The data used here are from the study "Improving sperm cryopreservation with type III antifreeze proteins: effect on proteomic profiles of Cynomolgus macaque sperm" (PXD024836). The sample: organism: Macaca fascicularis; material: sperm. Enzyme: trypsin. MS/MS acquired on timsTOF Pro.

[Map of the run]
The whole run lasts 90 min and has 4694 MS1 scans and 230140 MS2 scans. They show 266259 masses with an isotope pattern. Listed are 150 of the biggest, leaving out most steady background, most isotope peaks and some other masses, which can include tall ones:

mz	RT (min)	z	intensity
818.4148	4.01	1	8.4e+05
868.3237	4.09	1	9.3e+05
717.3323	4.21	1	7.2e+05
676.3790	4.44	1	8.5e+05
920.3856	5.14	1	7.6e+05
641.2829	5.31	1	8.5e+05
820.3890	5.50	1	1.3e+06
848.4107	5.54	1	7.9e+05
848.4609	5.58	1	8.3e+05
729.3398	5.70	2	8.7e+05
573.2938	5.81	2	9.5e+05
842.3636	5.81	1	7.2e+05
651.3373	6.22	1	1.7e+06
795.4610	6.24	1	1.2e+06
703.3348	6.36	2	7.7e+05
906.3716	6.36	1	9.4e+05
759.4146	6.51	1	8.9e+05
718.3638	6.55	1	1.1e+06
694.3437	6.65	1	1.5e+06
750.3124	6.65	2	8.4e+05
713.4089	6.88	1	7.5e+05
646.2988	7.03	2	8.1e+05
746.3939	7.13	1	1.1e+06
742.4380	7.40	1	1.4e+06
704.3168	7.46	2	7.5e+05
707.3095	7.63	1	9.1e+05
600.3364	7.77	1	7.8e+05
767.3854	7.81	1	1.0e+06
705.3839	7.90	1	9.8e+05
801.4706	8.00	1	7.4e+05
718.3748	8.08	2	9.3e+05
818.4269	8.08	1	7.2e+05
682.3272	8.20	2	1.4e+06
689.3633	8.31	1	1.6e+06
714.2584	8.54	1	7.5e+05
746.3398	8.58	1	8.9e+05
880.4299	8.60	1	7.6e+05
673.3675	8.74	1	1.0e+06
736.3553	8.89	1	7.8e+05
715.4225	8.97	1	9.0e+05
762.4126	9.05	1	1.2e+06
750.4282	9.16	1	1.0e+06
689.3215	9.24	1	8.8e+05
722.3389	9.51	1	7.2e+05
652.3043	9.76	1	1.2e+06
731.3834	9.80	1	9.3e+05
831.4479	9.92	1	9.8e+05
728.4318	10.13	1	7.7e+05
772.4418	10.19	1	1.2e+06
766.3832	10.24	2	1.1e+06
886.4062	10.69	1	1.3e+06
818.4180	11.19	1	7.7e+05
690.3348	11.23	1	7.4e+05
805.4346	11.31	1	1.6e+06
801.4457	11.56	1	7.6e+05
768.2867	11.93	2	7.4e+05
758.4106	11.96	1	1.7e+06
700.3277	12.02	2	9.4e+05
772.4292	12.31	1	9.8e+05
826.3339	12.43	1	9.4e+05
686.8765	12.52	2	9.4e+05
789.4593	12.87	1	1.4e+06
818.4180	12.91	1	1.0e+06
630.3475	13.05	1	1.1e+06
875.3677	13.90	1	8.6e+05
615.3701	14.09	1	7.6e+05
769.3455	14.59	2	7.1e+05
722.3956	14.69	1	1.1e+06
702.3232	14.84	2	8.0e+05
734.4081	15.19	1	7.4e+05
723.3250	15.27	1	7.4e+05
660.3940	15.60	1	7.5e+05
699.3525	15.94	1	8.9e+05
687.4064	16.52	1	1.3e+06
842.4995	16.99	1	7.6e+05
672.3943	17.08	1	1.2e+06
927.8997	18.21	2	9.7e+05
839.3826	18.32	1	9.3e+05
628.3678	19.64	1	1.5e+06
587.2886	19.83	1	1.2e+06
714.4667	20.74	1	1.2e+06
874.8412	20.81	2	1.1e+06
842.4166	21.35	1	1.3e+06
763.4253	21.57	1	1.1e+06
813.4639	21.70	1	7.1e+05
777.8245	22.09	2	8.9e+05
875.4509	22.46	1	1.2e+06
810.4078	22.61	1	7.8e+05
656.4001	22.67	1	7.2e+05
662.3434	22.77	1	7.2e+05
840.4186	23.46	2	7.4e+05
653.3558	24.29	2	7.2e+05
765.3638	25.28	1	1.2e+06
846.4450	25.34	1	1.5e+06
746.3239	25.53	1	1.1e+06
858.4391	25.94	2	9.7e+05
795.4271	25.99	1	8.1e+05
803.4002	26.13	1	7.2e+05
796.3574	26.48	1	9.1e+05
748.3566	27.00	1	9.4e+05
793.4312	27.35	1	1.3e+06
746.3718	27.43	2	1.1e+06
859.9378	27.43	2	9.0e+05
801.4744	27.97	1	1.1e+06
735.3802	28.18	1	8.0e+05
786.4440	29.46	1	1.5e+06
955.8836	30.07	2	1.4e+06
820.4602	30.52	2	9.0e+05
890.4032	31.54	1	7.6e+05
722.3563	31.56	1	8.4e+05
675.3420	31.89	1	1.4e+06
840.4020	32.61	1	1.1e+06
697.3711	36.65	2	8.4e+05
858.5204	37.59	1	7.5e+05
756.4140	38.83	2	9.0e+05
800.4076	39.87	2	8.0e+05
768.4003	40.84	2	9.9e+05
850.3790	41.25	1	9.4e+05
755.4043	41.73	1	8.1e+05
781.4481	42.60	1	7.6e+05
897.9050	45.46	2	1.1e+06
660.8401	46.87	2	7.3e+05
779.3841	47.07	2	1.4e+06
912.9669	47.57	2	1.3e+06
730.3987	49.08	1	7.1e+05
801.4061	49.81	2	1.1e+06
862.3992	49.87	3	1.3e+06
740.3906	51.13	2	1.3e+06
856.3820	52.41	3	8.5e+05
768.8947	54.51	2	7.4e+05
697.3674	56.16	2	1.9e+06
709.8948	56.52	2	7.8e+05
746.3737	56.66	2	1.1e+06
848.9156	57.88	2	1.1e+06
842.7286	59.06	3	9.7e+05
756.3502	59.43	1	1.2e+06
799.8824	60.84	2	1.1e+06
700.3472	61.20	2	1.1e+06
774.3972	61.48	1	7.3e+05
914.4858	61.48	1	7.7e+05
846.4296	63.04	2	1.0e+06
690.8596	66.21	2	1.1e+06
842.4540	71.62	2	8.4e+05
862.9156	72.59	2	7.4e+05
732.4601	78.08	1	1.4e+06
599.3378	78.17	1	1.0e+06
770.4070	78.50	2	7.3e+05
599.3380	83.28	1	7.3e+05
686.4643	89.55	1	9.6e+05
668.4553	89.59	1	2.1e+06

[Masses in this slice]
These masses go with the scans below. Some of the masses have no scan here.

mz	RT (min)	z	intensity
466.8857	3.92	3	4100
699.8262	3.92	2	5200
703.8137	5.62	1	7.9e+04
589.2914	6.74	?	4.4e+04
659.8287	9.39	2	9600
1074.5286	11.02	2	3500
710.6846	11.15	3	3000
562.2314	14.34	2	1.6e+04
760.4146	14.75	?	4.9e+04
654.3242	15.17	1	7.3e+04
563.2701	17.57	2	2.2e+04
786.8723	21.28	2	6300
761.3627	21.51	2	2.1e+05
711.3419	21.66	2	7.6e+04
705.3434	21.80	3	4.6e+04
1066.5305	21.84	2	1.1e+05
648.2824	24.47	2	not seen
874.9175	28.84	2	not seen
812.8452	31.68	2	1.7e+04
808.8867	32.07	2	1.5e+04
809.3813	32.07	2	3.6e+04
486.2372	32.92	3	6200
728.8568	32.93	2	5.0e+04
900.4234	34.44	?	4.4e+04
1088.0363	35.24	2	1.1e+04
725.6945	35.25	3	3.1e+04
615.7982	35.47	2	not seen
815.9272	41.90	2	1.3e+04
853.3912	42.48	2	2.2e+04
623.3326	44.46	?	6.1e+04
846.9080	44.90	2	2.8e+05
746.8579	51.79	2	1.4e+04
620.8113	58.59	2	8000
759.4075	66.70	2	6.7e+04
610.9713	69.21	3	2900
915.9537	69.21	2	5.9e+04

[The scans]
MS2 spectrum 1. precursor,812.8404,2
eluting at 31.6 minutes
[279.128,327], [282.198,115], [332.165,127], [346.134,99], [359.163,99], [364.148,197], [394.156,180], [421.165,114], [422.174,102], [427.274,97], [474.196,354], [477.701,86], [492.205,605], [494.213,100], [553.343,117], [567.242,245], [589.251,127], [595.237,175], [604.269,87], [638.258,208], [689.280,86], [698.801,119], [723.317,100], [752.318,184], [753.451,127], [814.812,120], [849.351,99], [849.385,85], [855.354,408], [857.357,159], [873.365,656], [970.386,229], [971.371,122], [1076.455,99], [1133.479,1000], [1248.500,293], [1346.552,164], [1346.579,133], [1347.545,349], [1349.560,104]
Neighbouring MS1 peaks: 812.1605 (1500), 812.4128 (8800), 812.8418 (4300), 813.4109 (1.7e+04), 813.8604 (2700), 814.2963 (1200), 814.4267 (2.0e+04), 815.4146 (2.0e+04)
Leading candidate: AGTFDPYPSHSADPY - 99%
Peak identities:
- 279.128: y2
- 394.156: y3
- 689.280: y6
- 873.365: y8
- 1133.479: y10
- 567.242: y10(2+)
- 1248.500: y11
- 492.205: b5
- 589.251: b6
- 752.318: b7
- 1346.552: b13
- 855.354: y8-18
- 359.163: b4-18
- 474.196: b5-18
- 346.134: internal TFD-18
- 364.148: internal TFD
- 421.165: internal GTFD
- 595.237: internal PSHSAD

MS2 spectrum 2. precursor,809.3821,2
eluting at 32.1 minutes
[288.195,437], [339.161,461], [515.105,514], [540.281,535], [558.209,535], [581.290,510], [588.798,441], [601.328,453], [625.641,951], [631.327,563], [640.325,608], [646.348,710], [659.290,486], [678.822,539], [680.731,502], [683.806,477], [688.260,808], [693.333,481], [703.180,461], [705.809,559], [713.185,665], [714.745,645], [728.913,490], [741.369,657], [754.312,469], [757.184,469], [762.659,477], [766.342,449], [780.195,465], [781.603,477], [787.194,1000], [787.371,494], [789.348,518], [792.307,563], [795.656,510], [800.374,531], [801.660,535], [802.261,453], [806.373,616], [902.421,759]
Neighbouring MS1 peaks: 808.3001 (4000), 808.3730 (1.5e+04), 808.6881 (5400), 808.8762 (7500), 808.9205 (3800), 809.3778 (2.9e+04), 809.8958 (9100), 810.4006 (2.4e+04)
Leading candidate: no confident match

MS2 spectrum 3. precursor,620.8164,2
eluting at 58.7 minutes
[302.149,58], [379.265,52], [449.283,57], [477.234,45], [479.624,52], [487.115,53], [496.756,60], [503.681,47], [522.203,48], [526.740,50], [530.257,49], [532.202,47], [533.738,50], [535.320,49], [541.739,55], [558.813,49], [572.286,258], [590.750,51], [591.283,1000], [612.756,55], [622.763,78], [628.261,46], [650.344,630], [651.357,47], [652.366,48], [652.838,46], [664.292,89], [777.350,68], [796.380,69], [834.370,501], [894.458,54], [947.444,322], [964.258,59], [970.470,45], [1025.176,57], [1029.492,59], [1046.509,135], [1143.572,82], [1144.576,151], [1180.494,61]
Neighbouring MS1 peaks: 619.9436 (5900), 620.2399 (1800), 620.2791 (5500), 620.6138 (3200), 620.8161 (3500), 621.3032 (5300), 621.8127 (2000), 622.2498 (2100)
Leading candidate: PPVLGADPFGDR - 99%
Peak identities:
- 591.283: y5
- 777.350: y7
- 834.370: y8
- 947.444: y9
- 1046.509: y10
- 1143.572: y11
- 572.286: y11(2+)
- 535.320: b6
- 650.344: b7
- 894.458: b9
- 1029.492: y10-17
- 302.149: internal PFG

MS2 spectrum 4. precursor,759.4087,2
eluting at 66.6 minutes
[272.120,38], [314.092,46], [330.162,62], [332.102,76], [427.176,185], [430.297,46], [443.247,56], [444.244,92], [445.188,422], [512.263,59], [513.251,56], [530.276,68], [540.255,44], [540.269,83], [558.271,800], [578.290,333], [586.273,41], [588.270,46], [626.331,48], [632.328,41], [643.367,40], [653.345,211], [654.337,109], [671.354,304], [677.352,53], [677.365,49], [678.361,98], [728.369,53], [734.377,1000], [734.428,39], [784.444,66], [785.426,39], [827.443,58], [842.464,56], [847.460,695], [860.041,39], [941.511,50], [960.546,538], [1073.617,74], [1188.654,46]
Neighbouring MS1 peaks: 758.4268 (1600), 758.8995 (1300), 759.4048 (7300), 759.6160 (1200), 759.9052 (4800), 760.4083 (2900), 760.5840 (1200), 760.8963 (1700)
Leading candidate: LDTDILLGVTC(cam)GLK - 99%
Peak identities:
- 578.290: y5
- 677.365: y6
- 734.377: y7
- 847.460: y8
- 960.546: y9
- 1073.617: y10
- 1188.654: y11
- 330.162: b3
- 445.188: b4
- 558.271: b5
- 671.354: b6
- 784.444: b7
- 427.176: b4-18
- 540.255: b5-18
- 653.345: b6-18
- 530.276: a5
- 332.102: internal DTD
- 443.247: internal TDIL

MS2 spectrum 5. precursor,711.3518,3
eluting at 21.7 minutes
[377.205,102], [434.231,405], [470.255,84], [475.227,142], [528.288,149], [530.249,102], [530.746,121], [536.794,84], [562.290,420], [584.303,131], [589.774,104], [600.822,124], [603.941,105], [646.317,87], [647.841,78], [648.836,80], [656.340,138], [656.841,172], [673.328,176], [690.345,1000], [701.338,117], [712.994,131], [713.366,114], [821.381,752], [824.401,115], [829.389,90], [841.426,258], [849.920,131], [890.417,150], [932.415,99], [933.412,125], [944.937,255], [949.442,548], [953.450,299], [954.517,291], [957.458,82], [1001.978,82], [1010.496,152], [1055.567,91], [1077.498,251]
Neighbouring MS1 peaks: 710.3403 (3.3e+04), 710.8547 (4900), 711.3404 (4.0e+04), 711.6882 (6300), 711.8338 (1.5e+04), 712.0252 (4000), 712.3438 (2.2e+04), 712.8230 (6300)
Leading candidate: LLQDKDQLTQQMQQGTTR - 99%
Peak identities:
- 377.205: y3
- 434.231: y4
- 562.290: y5
- 690.345: y6
- 821.381: y7
- 949.442: y8
- 475.227: y8(2+)
- 1077.498: y9
- 589.774: y10(2+)
- 646.317: y11(2+)
- 953.450: y16(2+)
- 470.255: b4
- 713.366: b6
- 841.426: b7
- 954.517: b8
- 1055.567: b9
- 528.288: b9(2+)
- 656.340: b11(2+)
- 849.920: b14(2+)
- 673.328: y6-17
- 932.415: y8-17
- 530.249: y9-18(2+)
- 530.746: y9-17(2+)
- 701.338: y12-18(2+)
- 944.937: y16-17(2+)
- 824.401: b7-17
- 656.841: b11(2+) iso1

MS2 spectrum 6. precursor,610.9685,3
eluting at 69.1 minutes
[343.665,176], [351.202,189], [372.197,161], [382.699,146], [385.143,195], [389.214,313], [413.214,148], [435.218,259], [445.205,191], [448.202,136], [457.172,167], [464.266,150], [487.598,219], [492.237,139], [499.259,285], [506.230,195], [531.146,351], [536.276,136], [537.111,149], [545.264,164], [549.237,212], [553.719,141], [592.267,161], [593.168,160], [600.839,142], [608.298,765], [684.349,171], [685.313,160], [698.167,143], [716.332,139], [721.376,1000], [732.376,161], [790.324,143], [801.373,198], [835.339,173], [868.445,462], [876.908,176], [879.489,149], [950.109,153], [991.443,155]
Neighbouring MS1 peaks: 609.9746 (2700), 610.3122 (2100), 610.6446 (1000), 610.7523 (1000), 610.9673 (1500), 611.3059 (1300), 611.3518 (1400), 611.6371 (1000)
Leading candidate: QFLQGQNFFLQEFGK - 90%
Peak identities:
- 351.202: y3
- 608.298: y5
- 721.376: y6
- 868.445: y7
- 389.214: b3
- 499.259: b4-18
- 684.349: b6-18
- 685.313: b6-17

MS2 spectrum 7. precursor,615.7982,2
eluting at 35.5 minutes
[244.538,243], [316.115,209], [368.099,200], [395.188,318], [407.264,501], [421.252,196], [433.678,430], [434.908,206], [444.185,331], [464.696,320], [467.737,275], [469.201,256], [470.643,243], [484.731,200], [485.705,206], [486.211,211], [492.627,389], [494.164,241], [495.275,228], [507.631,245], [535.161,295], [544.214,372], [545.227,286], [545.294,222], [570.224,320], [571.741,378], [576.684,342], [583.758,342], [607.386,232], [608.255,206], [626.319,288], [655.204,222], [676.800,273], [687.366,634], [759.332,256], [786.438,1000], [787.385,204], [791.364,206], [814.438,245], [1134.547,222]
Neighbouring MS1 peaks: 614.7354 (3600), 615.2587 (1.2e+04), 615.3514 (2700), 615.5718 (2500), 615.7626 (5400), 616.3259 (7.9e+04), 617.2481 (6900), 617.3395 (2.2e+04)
Leading candidate: EADEVAAQLER - 50%
Peak identities:
- 545.294: y4
- 687.366: y6
- 786.438: y7
- 316.115: b3

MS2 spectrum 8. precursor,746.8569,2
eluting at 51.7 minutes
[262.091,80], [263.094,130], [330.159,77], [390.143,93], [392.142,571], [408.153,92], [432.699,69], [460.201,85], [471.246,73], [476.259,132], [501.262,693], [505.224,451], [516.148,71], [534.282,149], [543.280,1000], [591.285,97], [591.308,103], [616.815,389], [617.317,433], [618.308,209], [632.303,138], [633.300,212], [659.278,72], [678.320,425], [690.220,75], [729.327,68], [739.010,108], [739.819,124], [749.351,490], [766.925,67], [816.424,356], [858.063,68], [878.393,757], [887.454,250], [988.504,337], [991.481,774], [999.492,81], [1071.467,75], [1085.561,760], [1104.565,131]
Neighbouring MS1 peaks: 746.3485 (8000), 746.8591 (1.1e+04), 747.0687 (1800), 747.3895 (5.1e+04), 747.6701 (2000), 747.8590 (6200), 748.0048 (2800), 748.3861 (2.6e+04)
Leading candidate: EMFPTAALMPGAEK - 99%
Peak identities:
- 501.262: y5
- 632.303: y6
- 816.424: y8
- 887.454: y9
- 988.504: y10
- 1085.561: y11
- 543.280: y11(2+)
- 616.815: y12(2+)
- 408.153: b3
- 330.159: y3-17
- 534.282: y11-18(2+)
- 390.143: b3-18
- 659.278: b6-18
- 617.317: y12(2+) iso1

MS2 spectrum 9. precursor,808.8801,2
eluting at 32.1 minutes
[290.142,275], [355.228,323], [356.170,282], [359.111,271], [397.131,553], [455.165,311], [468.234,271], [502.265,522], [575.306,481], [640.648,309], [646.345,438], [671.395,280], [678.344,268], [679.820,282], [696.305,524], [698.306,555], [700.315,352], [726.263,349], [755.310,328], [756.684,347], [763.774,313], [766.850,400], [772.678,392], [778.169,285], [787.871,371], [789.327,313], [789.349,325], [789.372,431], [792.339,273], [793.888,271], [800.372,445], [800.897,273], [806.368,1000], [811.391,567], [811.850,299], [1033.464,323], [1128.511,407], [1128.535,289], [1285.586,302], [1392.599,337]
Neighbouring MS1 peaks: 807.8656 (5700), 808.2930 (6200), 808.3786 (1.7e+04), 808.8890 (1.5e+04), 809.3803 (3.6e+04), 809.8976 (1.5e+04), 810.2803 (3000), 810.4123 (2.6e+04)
Leading candidate: LIQDD(-h2o)MIC(cam)AGSVQGK - 20%; or LIQD(-h2o)DMIC(cam)AGSVQGK - 20%
Peak identities (first sequence):
- 575.306: y6
- 646.345: y7
- 806.368: y8
- 355.228: b3
- 698.306: b6
- 811.391: b7
- 1285.586: b12
- 789.349: y8-17
- 1033.464: y10-17
- 800.372: prec-17(2+)

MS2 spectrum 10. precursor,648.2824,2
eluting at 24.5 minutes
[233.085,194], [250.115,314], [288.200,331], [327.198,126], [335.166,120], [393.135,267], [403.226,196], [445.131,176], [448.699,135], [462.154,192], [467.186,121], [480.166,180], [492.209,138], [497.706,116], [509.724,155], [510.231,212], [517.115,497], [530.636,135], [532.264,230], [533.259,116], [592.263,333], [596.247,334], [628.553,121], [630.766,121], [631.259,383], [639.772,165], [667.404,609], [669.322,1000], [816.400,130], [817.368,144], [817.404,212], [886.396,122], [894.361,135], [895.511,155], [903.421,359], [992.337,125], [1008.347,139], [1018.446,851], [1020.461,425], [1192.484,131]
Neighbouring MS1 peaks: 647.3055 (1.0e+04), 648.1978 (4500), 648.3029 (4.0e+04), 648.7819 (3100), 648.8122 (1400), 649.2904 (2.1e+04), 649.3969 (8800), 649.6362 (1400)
Leading candidate: NYDSFHEDLR - 99%
Peak identities:
- 288.200: y2
- 403.226: y3
- 532.264: y4
- 669.322: y5
- 335.166: y5(2+)
- 816.400: y6
- 903.421: y7
- 1018.446: y8
- 509.724: y8(2+)
- 393.135: b3
- 480.166: b4
- 1008.347: b8
- 886.396: y7-17
- 462.154: b4-18
- 250.115: a2
- 639.772: prec-17(2+)

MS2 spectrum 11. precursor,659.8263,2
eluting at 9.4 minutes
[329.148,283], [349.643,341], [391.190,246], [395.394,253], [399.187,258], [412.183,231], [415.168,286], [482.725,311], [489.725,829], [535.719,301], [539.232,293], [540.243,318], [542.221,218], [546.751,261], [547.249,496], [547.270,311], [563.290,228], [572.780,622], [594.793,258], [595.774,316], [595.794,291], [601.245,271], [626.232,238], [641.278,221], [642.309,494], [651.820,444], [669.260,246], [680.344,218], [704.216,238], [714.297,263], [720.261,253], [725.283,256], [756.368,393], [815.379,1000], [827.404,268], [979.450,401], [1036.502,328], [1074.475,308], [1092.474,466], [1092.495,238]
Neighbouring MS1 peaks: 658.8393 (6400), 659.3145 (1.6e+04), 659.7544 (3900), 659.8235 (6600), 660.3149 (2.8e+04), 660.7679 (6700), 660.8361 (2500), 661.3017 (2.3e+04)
Leading candidate: LLNYHDAHAHK - 99%
Peak identities:
- 489.725: y8(2+)
- 1092.495: y9
- 546.751: y9(2+)
- 756.368: b6
- 827.404: b7
- 1074.475: y9-18

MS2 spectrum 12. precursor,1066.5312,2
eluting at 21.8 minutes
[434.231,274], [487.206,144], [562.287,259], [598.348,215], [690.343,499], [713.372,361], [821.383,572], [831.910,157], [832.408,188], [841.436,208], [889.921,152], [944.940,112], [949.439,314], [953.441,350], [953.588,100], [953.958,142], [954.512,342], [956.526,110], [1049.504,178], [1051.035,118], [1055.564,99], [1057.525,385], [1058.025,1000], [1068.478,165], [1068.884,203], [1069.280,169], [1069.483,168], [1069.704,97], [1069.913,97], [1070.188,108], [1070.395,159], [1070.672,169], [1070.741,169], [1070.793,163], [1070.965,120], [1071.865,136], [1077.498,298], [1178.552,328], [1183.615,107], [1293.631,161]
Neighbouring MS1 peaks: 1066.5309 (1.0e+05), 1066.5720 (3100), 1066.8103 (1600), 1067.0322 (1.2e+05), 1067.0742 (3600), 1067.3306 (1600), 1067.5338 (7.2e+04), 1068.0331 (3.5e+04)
The same neutral mass as scan 5, in a different charge state and at about the same time. Shared peaks include that scan's b9, y4, y5, y6, y7, y8, y9 and y16(2+).
Leading candidate: LLQDKDQLTQQMQQGTTR - 99%
Peak identities:
- 434.231: y4
- 562.287: y5
- 690.343: y6
- 821.383: y7
- 949.439: y8
- 1077.498: y9
- 1178.552: y10
- 831.910: y14(2+)
- 953.441: y16(2+)
- 598.348: b5
- 713.372: b6
- 841.436: b7
- 954.512: b8
- 1055.564: b9
- 1183.615: b10
- 944.940: y16-17(2+)
- 1057.525: prec-18(2+)
- 1058.025: prec-17(2+)
- 487.206: internal QDKD
- 832.408: y14(2+) iso1

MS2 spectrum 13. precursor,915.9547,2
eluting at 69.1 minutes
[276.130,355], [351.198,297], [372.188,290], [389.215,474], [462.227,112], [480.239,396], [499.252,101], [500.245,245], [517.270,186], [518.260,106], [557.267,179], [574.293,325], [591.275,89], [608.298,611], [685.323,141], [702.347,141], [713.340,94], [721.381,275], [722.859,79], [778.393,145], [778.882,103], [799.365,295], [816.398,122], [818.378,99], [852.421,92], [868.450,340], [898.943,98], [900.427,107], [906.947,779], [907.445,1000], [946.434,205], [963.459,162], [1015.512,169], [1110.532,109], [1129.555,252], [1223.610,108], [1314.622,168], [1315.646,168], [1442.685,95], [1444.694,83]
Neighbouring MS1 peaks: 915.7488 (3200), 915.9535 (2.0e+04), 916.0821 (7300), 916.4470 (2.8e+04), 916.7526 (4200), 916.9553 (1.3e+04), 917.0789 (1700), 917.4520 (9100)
The same neutral mass as scan 6, at another charge and at about the same time. Shared peaks include scan 6's b3, y3, y5, y6 and y7.
Leading candidate: QFLQGQNFFLQEFGK - 99%
Peak identities:
- 351.198: y3
- 480.239: y4
- 608.298: y5
- 721.381: y6
- 868.450: y7
- 1015.512: y8
- 1129.555: y9
- 1314.622: y11
- 1442.685: y12
- 778.393: y13(2+)
- 276.130: b2
- 389.215: b3
- 517.270: b4
- 574.293: b5
- 702.347: b6
- 816.398: b7
- 963.459: b8
- 1110.532: b9
- 1223.610: b10
- 462.227: y4-18
- 591.275: y5-17
- 499.252: y8-18(2+)
- 713.340: y12-17(2+)
- 372.188: b3-17
- 500.245: b4-17
- 557.267: b5-17
- 685.323: b6-17
- 799.365: b7-17
- 946.434: b8-17
- 906.947: prec-18(2+)
- 907.445: prec-17(2+)
- 518.260: internal FLQE

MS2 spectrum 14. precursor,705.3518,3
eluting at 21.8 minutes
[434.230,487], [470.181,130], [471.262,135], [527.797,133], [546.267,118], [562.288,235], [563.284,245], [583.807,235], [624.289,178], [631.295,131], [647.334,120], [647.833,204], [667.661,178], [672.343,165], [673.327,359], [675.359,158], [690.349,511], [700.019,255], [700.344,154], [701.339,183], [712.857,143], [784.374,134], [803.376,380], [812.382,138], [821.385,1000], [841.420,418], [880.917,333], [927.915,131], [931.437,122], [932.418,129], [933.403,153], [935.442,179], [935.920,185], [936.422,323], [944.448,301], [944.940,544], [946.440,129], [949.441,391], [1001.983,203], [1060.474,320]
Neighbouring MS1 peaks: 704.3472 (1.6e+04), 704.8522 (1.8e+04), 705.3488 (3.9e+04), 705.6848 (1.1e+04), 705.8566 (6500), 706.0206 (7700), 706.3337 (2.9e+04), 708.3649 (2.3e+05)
Leading candidate: LLQDKDQLT(-h2o)QQMQQGTTR - 35%
Peak identities:
- 434.230: y4
- 562.288: y5
- 690.349: y6
- 821.385: y7
- 949.441: y8
- 701.339: y12(2+)
- 944.448: y16(2+)
- 667.661: y17(3+)
- 841.420: b7
- 647.334: b11(2+)
- 712.857: b12(2+)
- 672.343: y6-18
- 673.327: y6-17
- 803.376: y7-18
- 931.437: y8-18
- 932.418: y8-17
- 1060.474: y9-17
- 935.442: y16-18(2+)
- 935.920: y16-17(2+)
- 936.422: y16-17(2+) iso1

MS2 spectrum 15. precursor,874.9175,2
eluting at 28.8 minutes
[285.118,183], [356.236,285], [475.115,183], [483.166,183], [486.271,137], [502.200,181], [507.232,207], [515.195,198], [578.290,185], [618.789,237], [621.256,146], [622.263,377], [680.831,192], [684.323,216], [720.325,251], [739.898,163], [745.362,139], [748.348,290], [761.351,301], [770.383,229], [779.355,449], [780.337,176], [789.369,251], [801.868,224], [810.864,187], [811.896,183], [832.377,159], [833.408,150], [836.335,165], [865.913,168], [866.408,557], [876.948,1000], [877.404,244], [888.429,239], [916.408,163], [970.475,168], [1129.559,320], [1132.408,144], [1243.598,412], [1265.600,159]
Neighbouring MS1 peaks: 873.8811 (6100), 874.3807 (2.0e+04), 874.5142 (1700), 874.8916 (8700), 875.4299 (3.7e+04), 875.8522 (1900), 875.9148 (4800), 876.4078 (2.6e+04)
Leading candidate: AGVGVEHEHLVDC(cam)AQK - 99%
Peak identities:
- 621.256: y5
- 720.325: y6
- 833.408: y7
- 970.475: y8
- 618.789: y10(2+)
- 761.351: y13(2+)
- 779.355: b8
- 916.408: b9
- 1243.598: b12
- 801.868: b15(2+)
- 888.429: a9
- 865.913: prec-18(2+)
- 866.408: prec-17(2+)

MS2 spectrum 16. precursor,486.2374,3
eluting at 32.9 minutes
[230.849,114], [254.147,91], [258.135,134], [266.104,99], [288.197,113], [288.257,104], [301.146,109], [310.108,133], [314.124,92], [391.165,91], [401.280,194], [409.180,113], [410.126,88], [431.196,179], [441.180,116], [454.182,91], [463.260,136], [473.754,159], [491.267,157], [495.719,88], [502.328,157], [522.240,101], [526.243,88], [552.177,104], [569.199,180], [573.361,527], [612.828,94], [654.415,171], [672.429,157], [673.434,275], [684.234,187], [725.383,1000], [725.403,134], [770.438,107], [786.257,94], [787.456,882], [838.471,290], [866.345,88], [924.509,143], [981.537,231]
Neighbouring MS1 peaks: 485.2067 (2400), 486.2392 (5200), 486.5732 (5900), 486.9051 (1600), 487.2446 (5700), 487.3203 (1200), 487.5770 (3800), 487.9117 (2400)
Leading candidate: TDC(cam)VGHDVATLLR - 99%
Peak identities:
- 288.197: y2
- 401.280: y3
- 502.328: y4
- 573.361: y5
- 672.429: y6
- 787.456: y7
- 924.509: y8
- 981.537: y9
- 491.267: y9(2+)
- 654.415: y6-18
- 770.438: y7-17
- 310.108: internal GHD
- 454.182: internal C(cam)VGH

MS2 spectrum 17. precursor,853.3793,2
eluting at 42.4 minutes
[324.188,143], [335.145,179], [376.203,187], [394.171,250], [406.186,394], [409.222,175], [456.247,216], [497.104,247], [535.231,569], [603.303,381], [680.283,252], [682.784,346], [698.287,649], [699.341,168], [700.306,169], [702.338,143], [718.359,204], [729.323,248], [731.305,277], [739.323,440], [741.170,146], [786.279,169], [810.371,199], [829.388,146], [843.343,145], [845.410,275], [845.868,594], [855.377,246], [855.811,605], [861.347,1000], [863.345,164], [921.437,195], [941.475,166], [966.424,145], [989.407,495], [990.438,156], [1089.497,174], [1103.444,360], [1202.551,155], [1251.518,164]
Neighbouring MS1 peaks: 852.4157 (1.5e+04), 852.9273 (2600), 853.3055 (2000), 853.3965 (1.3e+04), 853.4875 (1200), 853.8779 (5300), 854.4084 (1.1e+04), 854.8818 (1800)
Leading candidate: EVLNFNQYYEAC(cam)R - 99%
Peak identities:
- 335.145: y2
- 406.186: y3
- 535.231: y4
- 698.287: y5
- 861.347: y6
- 989.407: y7
- 1103.444: y8
- 682.784: y10(2+)
- 739.323: y11(2+)
- 456.247: b4
- 603.303: b5
- 845.410: b7
- 680.283: y5-18
- 843.343: y6-18
- 324.188: b3-18
- 699.341: b6-18

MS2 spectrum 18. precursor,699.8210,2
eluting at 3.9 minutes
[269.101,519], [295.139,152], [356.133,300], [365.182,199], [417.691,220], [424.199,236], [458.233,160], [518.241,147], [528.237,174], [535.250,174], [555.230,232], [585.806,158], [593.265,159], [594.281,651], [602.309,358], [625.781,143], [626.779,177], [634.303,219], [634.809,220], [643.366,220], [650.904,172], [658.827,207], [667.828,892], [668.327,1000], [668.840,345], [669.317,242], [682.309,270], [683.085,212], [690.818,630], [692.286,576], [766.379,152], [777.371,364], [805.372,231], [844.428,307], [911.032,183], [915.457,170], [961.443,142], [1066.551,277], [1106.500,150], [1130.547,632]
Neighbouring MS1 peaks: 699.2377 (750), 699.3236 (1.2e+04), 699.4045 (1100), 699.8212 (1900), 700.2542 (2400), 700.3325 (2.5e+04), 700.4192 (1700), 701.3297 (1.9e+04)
Leading candidate: MHSQAHLATGAM(ox)K - 90%
Peak identities:
- 365.182: y3
- 594.281: y6
- 844.428: y8
- 915.457: y9
- 458.233: y9(2+)
- 1130.547: y11
- 634.303: y12(2+)
- 269.101: b2
- 356.133: b3
- 555.230: b5
- 692.286: b6
- 805.372: b7
- 626.779: b12(2+)
- 643.366: y7-64
- 1066.551: y11-64
- 602.309: y12-64(2+)
- 777.371: a7
- 667.828: prec-64(2+)
- 690.818: prec-18(2+)
- 634.809: y12(2+) iso1
- 668.327: prec-64(2+) iso1

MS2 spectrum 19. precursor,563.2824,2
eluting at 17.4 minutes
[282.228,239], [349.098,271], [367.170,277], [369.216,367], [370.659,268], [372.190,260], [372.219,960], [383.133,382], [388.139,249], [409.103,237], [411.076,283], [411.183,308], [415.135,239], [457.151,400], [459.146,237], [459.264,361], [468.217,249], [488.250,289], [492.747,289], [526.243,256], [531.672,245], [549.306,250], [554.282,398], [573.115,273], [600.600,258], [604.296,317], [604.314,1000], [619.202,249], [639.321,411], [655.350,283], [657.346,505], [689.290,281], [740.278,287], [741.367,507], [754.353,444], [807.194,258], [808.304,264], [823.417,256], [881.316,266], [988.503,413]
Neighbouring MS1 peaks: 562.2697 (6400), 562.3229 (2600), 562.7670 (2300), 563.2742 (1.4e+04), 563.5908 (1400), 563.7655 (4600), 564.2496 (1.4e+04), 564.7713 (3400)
Leading candidate: HMVTGLDPQK - 98%
Peak identities:
- 372.219: y3
- 657.346: y6
- 988.503: y9
- 526.243: b5
- 639.321: b6
- 754.353: b7
- 741.367: y7-17
- 554.282: prec-18(2+)

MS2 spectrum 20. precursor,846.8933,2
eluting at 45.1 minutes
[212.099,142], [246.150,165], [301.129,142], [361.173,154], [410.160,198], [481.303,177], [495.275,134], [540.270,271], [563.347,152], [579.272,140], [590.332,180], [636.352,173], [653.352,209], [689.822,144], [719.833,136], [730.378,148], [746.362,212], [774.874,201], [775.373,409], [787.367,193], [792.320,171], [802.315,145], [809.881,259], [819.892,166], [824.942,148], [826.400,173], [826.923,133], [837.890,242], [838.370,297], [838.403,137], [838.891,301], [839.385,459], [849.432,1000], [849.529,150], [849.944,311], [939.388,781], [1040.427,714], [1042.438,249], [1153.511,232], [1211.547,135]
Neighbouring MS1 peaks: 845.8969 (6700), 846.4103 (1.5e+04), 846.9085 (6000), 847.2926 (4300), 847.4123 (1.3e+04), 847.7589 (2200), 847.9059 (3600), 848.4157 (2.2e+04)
Leading candidate: GSGPQLLTHYYDDAR - 90%
Peak identities:
- 246.150: y2
- 361.173: y3
- 802.315: y6
- 939.388: y7
- 1040.427: y8
- 1153.511: y9
- 746.362: y12(2+)
- 774.874: y13(2+)
- 540.270: b6
- 653.352: b7
- 410.160: b5-17
- 837.890: prec-18(2+)
- 838.370: prec-17(2+)

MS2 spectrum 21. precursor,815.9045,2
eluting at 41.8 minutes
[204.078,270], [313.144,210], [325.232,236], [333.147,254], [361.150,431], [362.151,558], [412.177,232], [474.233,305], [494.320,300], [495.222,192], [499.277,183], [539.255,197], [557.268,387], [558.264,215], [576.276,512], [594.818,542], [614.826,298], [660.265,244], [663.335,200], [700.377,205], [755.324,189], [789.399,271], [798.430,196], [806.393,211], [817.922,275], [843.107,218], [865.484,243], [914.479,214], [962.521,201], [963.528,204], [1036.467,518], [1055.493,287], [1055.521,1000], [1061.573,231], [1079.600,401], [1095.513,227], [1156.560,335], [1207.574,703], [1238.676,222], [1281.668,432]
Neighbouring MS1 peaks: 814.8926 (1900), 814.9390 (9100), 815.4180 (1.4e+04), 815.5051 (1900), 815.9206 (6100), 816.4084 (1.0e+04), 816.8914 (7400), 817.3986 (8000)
Leading candidate: no peptide assigned

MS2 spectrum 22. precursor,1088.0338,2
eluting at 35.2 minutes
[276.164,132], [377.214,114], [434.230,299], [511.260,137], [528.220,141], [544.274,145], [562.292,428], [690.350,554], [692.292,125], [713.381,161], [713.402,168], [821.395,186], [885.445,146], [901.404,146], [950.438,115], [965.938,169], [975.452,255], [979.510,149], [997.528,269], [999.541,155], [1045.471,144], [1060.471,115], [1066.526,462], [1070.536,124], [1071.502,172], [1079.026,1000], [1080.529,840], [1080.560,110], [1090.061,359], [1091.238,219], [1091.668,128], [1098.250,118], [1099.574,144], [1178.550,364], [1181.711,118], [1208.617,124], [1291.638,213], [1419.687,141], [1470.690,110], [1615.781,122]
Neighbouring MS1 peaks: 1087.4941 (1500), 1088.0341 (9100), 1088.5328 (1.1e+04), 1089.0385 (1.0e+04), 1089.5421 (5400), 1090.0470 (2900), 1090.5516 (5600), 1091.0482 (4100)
Against scan 12, this peptide measures about 43.01 Da heavier. Recurring here: that scan's y4, y5, y6, y7 and y10. Shifted by that mass: that scan's b8 to 997.528.
Leading candidate: LLQDK(carb)DQLTQQMQQGTTR - 80%; or (carb)-LLQDKDQLTQQMQQGTTR - 5%
Peak identities (first sequence):
- 276.164: y2
- 377.214: y3
- 434.230: y4
- 562.292: y5
- 690.350: y6
- 821.395: y7
- 1178.550: y10
- 1291.638: y11
- 1419.687: y12
- 997.528: b8
- 544.274: y5-18
- 1060.471: y9-17
- 965.938: y16-18(2+)
- 979.510: b8-18
- 1080.560: b9-18
- 1208.617: b10-18
- 1079.026: prec-18(2+)

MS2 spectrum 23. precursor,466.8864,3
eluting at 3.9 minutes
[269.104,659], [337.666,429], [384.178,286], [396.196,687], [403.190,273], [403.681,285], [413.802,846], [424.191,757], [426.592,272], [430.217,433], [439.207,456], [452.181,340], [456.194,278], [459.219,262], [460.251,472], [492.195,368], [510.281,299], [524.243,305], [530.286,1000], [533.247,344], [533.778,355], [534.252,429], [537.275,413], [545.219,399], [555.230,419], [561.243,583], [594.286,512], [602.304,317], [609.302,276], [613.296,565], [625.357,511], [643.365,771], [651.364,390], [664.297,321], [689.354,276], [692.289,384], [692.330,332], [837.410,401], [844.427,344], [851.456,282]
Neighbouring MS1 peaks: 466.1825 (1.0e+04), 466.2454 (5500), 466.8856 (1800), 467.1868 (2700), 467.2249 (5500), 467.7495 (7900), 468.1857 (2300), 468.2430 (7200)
The same neutral mass as scan 18, at another charge and at about the same time. Shared peaks include scan 18's b2, b5, b6, y6 and y8.
Leading candidate: MHSQAHLATGAM(ox)K - 90%
Peak identities:
- 594.286: y6
- 844.427: y8
- 269.104: b2
- 555.230: b5
- 692.289: b6
- 403.190: b7(2+)
- 530.286: y6-64
- 689.354: y7-18
- 664.297: a6

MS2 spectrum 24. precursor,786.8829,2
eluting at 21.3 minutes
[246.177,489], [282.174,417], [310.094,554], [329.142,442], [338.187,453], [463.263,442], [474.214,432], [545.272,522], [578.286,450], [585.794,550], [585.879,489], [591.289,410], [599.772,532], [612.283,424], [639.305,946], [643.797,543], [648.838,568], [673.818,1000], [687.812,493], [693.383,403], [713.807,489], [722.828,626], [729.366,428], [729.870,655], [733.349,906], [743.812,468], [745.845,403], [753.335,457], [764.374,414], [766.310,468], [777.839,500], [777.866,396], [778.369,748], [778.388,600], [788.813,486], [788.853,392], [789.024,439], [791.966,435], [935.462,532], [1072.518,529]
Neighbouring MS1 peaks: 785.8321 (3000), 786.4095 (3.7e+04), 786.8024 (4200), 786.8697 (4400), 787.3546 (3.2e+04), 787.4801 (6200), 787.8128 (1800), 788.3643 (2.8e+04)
Leading candidate: SSLDVHEETISVEK - 35%
Peak identities:
- 585.794: y10(2+)
- 639.305: b6
- 599.772: b11(2+)
- 778.369: prec-17(2+)

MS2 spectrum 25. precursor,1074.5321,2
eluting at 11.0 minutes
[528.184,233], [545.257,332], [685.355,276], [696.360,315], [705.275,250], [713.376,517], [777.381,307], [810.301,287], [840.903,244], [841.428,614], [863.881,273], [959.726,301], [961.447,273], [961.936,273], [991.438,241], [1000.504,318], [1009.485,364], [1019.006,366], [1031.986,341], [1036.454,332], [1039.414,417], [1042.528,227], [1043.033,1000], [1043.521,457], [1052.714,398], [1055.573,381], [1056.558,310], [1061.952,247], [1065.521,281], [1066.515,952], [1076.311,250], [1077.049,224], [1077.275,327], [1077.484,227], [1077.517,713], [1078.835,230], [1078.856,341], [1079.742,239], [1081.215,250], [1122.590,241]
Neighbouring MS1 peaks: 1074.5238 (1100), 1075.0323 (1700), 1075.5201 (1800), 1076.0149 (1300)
Compared with scan 12, this peptide measures about 16.00 Da heavier. Recurring here: scan 12's b6, b7 and b9. Moved by the same mass, divided by the ion's charge: that scan's y16(2+) to 961.447.
Leading candidate: LLQDKDQLTQQM(ox)QQGTTR - 60%
Peak identities:
- 961.447: y16(2+)
- 713.376: b6
- 841.428: b7
- 1055.573: b9
- 1009.485: y17-17(2+)
- 696.360: b6-17
- 1065.521: prec-18(2+)

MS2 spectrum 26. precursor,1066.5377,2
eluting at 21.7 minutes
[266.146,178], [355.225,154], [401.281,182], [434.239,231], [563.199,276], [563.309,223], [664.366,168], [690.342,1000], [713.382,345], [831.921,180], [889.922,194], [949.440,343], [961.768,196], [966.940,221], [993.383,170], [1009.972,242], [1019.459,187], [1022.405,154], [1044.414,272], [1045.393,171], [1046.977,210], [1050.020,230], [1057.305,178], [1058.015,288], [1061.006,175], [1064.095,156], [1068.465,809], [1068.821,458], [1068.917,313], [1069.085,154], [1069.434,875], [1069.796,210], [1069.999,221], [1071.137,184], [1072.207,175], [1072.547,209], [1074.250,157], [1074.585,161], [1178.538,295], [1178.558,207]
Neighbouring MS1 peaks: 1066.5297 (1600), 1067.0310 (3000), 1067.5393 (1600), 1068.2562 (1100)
Same precursor as scan 12 and at about the same time. Recurring here: scan 12's b6, y4, y6, y8, y10 and y14(2+).
Leading candidate: LLQDKDQLTQQMQQGTTR - 90%
Peak identities:
- 434.239: y4
- 690.342: y6
- 949.440: y8
- 1178.558: y10
- 831.921: y14(2+)
- 713.382: b6
- 1058.015: prec-17(2+)

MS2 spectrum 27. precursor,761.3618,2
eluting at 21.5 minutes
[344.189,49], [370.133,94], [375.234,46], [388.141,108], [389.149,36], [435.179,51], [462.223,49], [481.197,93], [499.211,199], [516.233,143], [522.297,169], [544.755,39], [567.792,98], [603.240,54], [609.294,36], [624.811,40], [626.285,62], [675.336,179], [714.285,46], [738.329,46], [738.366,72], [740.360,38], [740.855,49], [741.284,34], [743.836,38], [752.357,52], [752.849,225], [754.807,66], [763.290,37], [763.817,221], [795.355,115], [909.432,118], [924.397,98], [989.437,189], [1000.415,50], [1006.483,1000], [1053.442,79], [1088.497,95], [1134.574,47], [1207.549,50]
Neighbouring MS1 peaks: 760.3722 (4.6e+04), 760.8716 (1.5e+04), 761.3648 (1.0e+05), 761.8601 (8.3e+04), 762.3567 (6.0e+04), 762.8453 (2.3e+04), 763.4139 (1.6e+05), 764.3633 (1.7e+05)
Leading candidate: GDTNKPGNTDFSIR - 99%
Peak identities:
- 375.234: y3
- 522.297: y4
- 738.366: y6
- 909.432: y8
- 1006.483: y9
- 1134.574: y10
- 567.792: y10(2+)
- 624.811: y11(2+)
- 675.336: y12(2+)
- 388.141: b4
- 516.233: b5
- 1000.415: b10
- 370.133: b4-18
- 499.211: b5-17
- 752.357: prec-18(2+)
- 752.849: prec-17(2+)
- 344.189: internal TNK

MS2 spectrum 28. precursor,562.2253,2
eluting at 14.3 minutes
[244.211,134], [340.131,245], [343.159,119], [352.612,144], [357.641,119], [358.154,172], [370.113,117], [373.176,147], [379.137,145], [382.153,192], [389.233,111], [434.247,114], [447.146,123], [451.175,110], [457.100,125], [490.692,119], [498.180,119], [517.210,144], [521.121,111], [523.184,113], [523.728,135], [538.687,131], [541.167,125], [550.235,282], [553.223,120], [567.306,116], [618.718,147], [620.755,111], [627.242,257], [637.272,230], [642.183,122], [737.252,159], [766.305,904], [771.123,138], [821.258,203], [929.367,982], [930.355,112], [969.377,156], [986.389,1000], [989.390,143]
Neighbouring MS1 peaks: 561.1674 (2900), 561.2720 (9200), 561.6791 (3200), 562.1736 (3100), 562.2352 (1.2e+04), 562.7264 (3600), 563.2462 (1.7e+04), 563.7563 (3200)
Leading candidate: HGYESAC(cam)SGR - 99%
Peak identities:
- 550.235: y5
- 637.272: y6
- 766.305: y7
- 929.367: y8
- 986.389: y9
- 358.154: b3
- 969.377: y9-17
- 340.131: b3-18
- 627.242: b6-18
- 553.223: prec-18(2+)
- 451.175: internal YESA

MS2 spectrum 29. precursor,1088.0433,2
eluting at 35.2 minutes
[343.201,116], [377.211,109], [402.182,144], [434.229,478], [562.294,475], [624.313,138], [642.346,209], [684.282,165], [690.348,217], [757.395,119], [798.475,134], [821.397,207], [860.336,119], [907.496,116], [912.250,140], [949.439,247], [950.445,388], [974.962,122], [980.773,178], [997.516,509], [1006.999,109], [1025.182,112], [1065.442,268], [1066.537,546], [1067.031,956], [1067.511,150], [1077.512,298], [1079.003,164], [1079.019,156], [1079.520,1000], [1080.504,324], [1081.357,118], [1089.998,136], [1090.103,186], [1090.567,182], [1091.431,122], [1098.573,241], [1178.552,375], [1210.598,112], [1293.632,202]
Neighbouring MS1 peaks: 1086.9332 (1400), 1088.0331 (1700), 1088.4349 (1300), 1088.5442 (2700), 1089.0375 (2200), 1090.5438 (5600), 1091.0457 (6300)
Relative to scan 26, this peptide measures about 43.01 Da heavier. The peaks in common include that scan's y4, y6, y8 and y10.
Leading candidate: LLQDK(carb)DQLTQQMQQGTTR - 85%
Peak identities:
- 377.211: y3
- 434.229: y4
- 562.294: y5
- 690.348: y6
- 821.397: y7
- 949.439: y8
- 1077.512: y9
- 1178.552: y10
- 974.962: y16(2+)
- 997.516: b8
- 1098.573: b9
- 950.445: b16(2+)
- 1079.019: prec-18(2+)
- 1079.520: prec-17(2+)

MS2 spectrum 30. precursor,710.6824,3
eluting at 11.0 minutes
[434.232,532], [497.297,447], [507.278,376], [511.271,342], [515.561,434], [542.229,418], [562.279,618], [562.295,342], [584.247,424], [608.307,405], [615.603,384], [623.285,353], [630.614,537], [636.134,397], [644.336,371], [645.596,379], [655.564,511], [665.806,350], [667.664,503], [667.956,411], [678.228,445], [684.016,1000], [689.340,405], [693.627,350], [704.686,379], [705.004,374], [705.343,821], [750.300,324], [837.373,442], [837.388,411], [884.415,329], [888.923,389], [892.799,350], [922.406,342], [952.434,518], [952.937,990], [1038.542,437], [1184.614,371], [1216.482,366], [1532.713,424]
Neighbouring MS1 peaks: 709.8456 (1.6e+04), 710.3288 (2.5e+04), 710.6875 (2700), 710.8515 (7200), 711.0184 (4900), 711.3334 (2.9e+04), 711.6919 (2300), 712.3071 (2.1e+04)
Leading candidate: LLQDKDQLT(-h2o)QQM(ox)QQGTTR - 15%; or LLQDKD(-h2o)QLTQQM(ox)QQGTTR - 10%; or LLQD(-h2o)KDQLTQQM(ox)QQGTTR - 10%
Peak identities (first sequence):
- 434.232: y4
- 562.295: y5
- 837.388: y7
- 1532.713: y13
- 704.686: prec-18(3+)

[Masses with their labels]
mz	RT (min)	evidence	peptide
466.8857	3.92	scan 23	MHSQAHLATGAM(ox)K
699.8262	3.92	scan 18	MHSQAHLATGAM(ox)K
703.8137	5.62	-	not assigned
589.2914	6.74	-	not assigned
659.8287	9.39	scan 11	LLNYHDAHAHK
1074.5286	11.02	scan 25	LLQDKDQLTQQM(ox)QQGTTR (uncertain)
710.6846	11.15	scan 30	LLQDKDQLT(-h2o)QQM(ox)QQGTTR (only a guess)
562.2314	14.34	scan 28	HGYESAC(cam)SGR
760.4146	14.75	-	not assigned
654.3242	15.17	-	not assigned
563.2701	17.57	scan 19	HMVTGLDPQK
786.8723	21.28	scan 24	SSLDVHEETISVEK (only a guess)
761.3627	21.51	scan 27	GDTNKPGNTDFSIR
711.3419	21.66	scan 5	LLQDKDQLTQQMQQGTTR
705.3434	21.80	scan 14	LLQDKDQLT(-h2o)QQMQQGTTR (only a guess)
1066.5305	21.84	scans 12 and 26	LLQDKDQLTQQMQQGTTR
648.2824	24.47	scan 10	NYDSFHEDLR
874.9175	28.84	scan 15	AGVGVEHEHLVDC(cam)AQK
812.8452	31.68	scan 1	AGTFDPYPSHSADPY
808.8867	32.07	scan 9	LIQDD(-h2o)MIC(cam)AGSVQGK (only a guess)
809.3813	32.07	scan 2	not assigned
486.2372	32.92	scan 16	TDC(cam)VGHDVATLLR
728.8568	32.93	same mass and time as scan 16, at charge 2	TDC(cam)VGHDVATLLR
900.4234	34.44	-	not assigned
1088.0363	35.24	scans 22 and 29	LLQDK(carb)DQLTQQMQQGTTR
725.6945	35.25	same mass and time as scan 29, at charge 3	LLQDK(carb)DQLTQQMQQGTTR
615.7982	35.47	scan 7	EADEVAAQLER (only a guess)
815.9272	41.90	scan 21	not assigned
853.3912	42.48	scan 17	EVLNFNQYYEAC(cam)R
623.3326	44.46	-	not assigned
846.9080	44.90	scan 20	GSGPQLLTHYYDDAR
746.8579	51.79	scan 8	EMFPTAALMPGAEK
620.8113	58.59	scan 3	PPVLGADPFGDR
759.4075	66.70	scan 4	LDTDILLGVTC(cam)GLK
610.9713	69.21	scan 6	QFLQGQNFFLQEFGK
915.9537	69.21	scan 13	QFLQGQNFFLQEFGK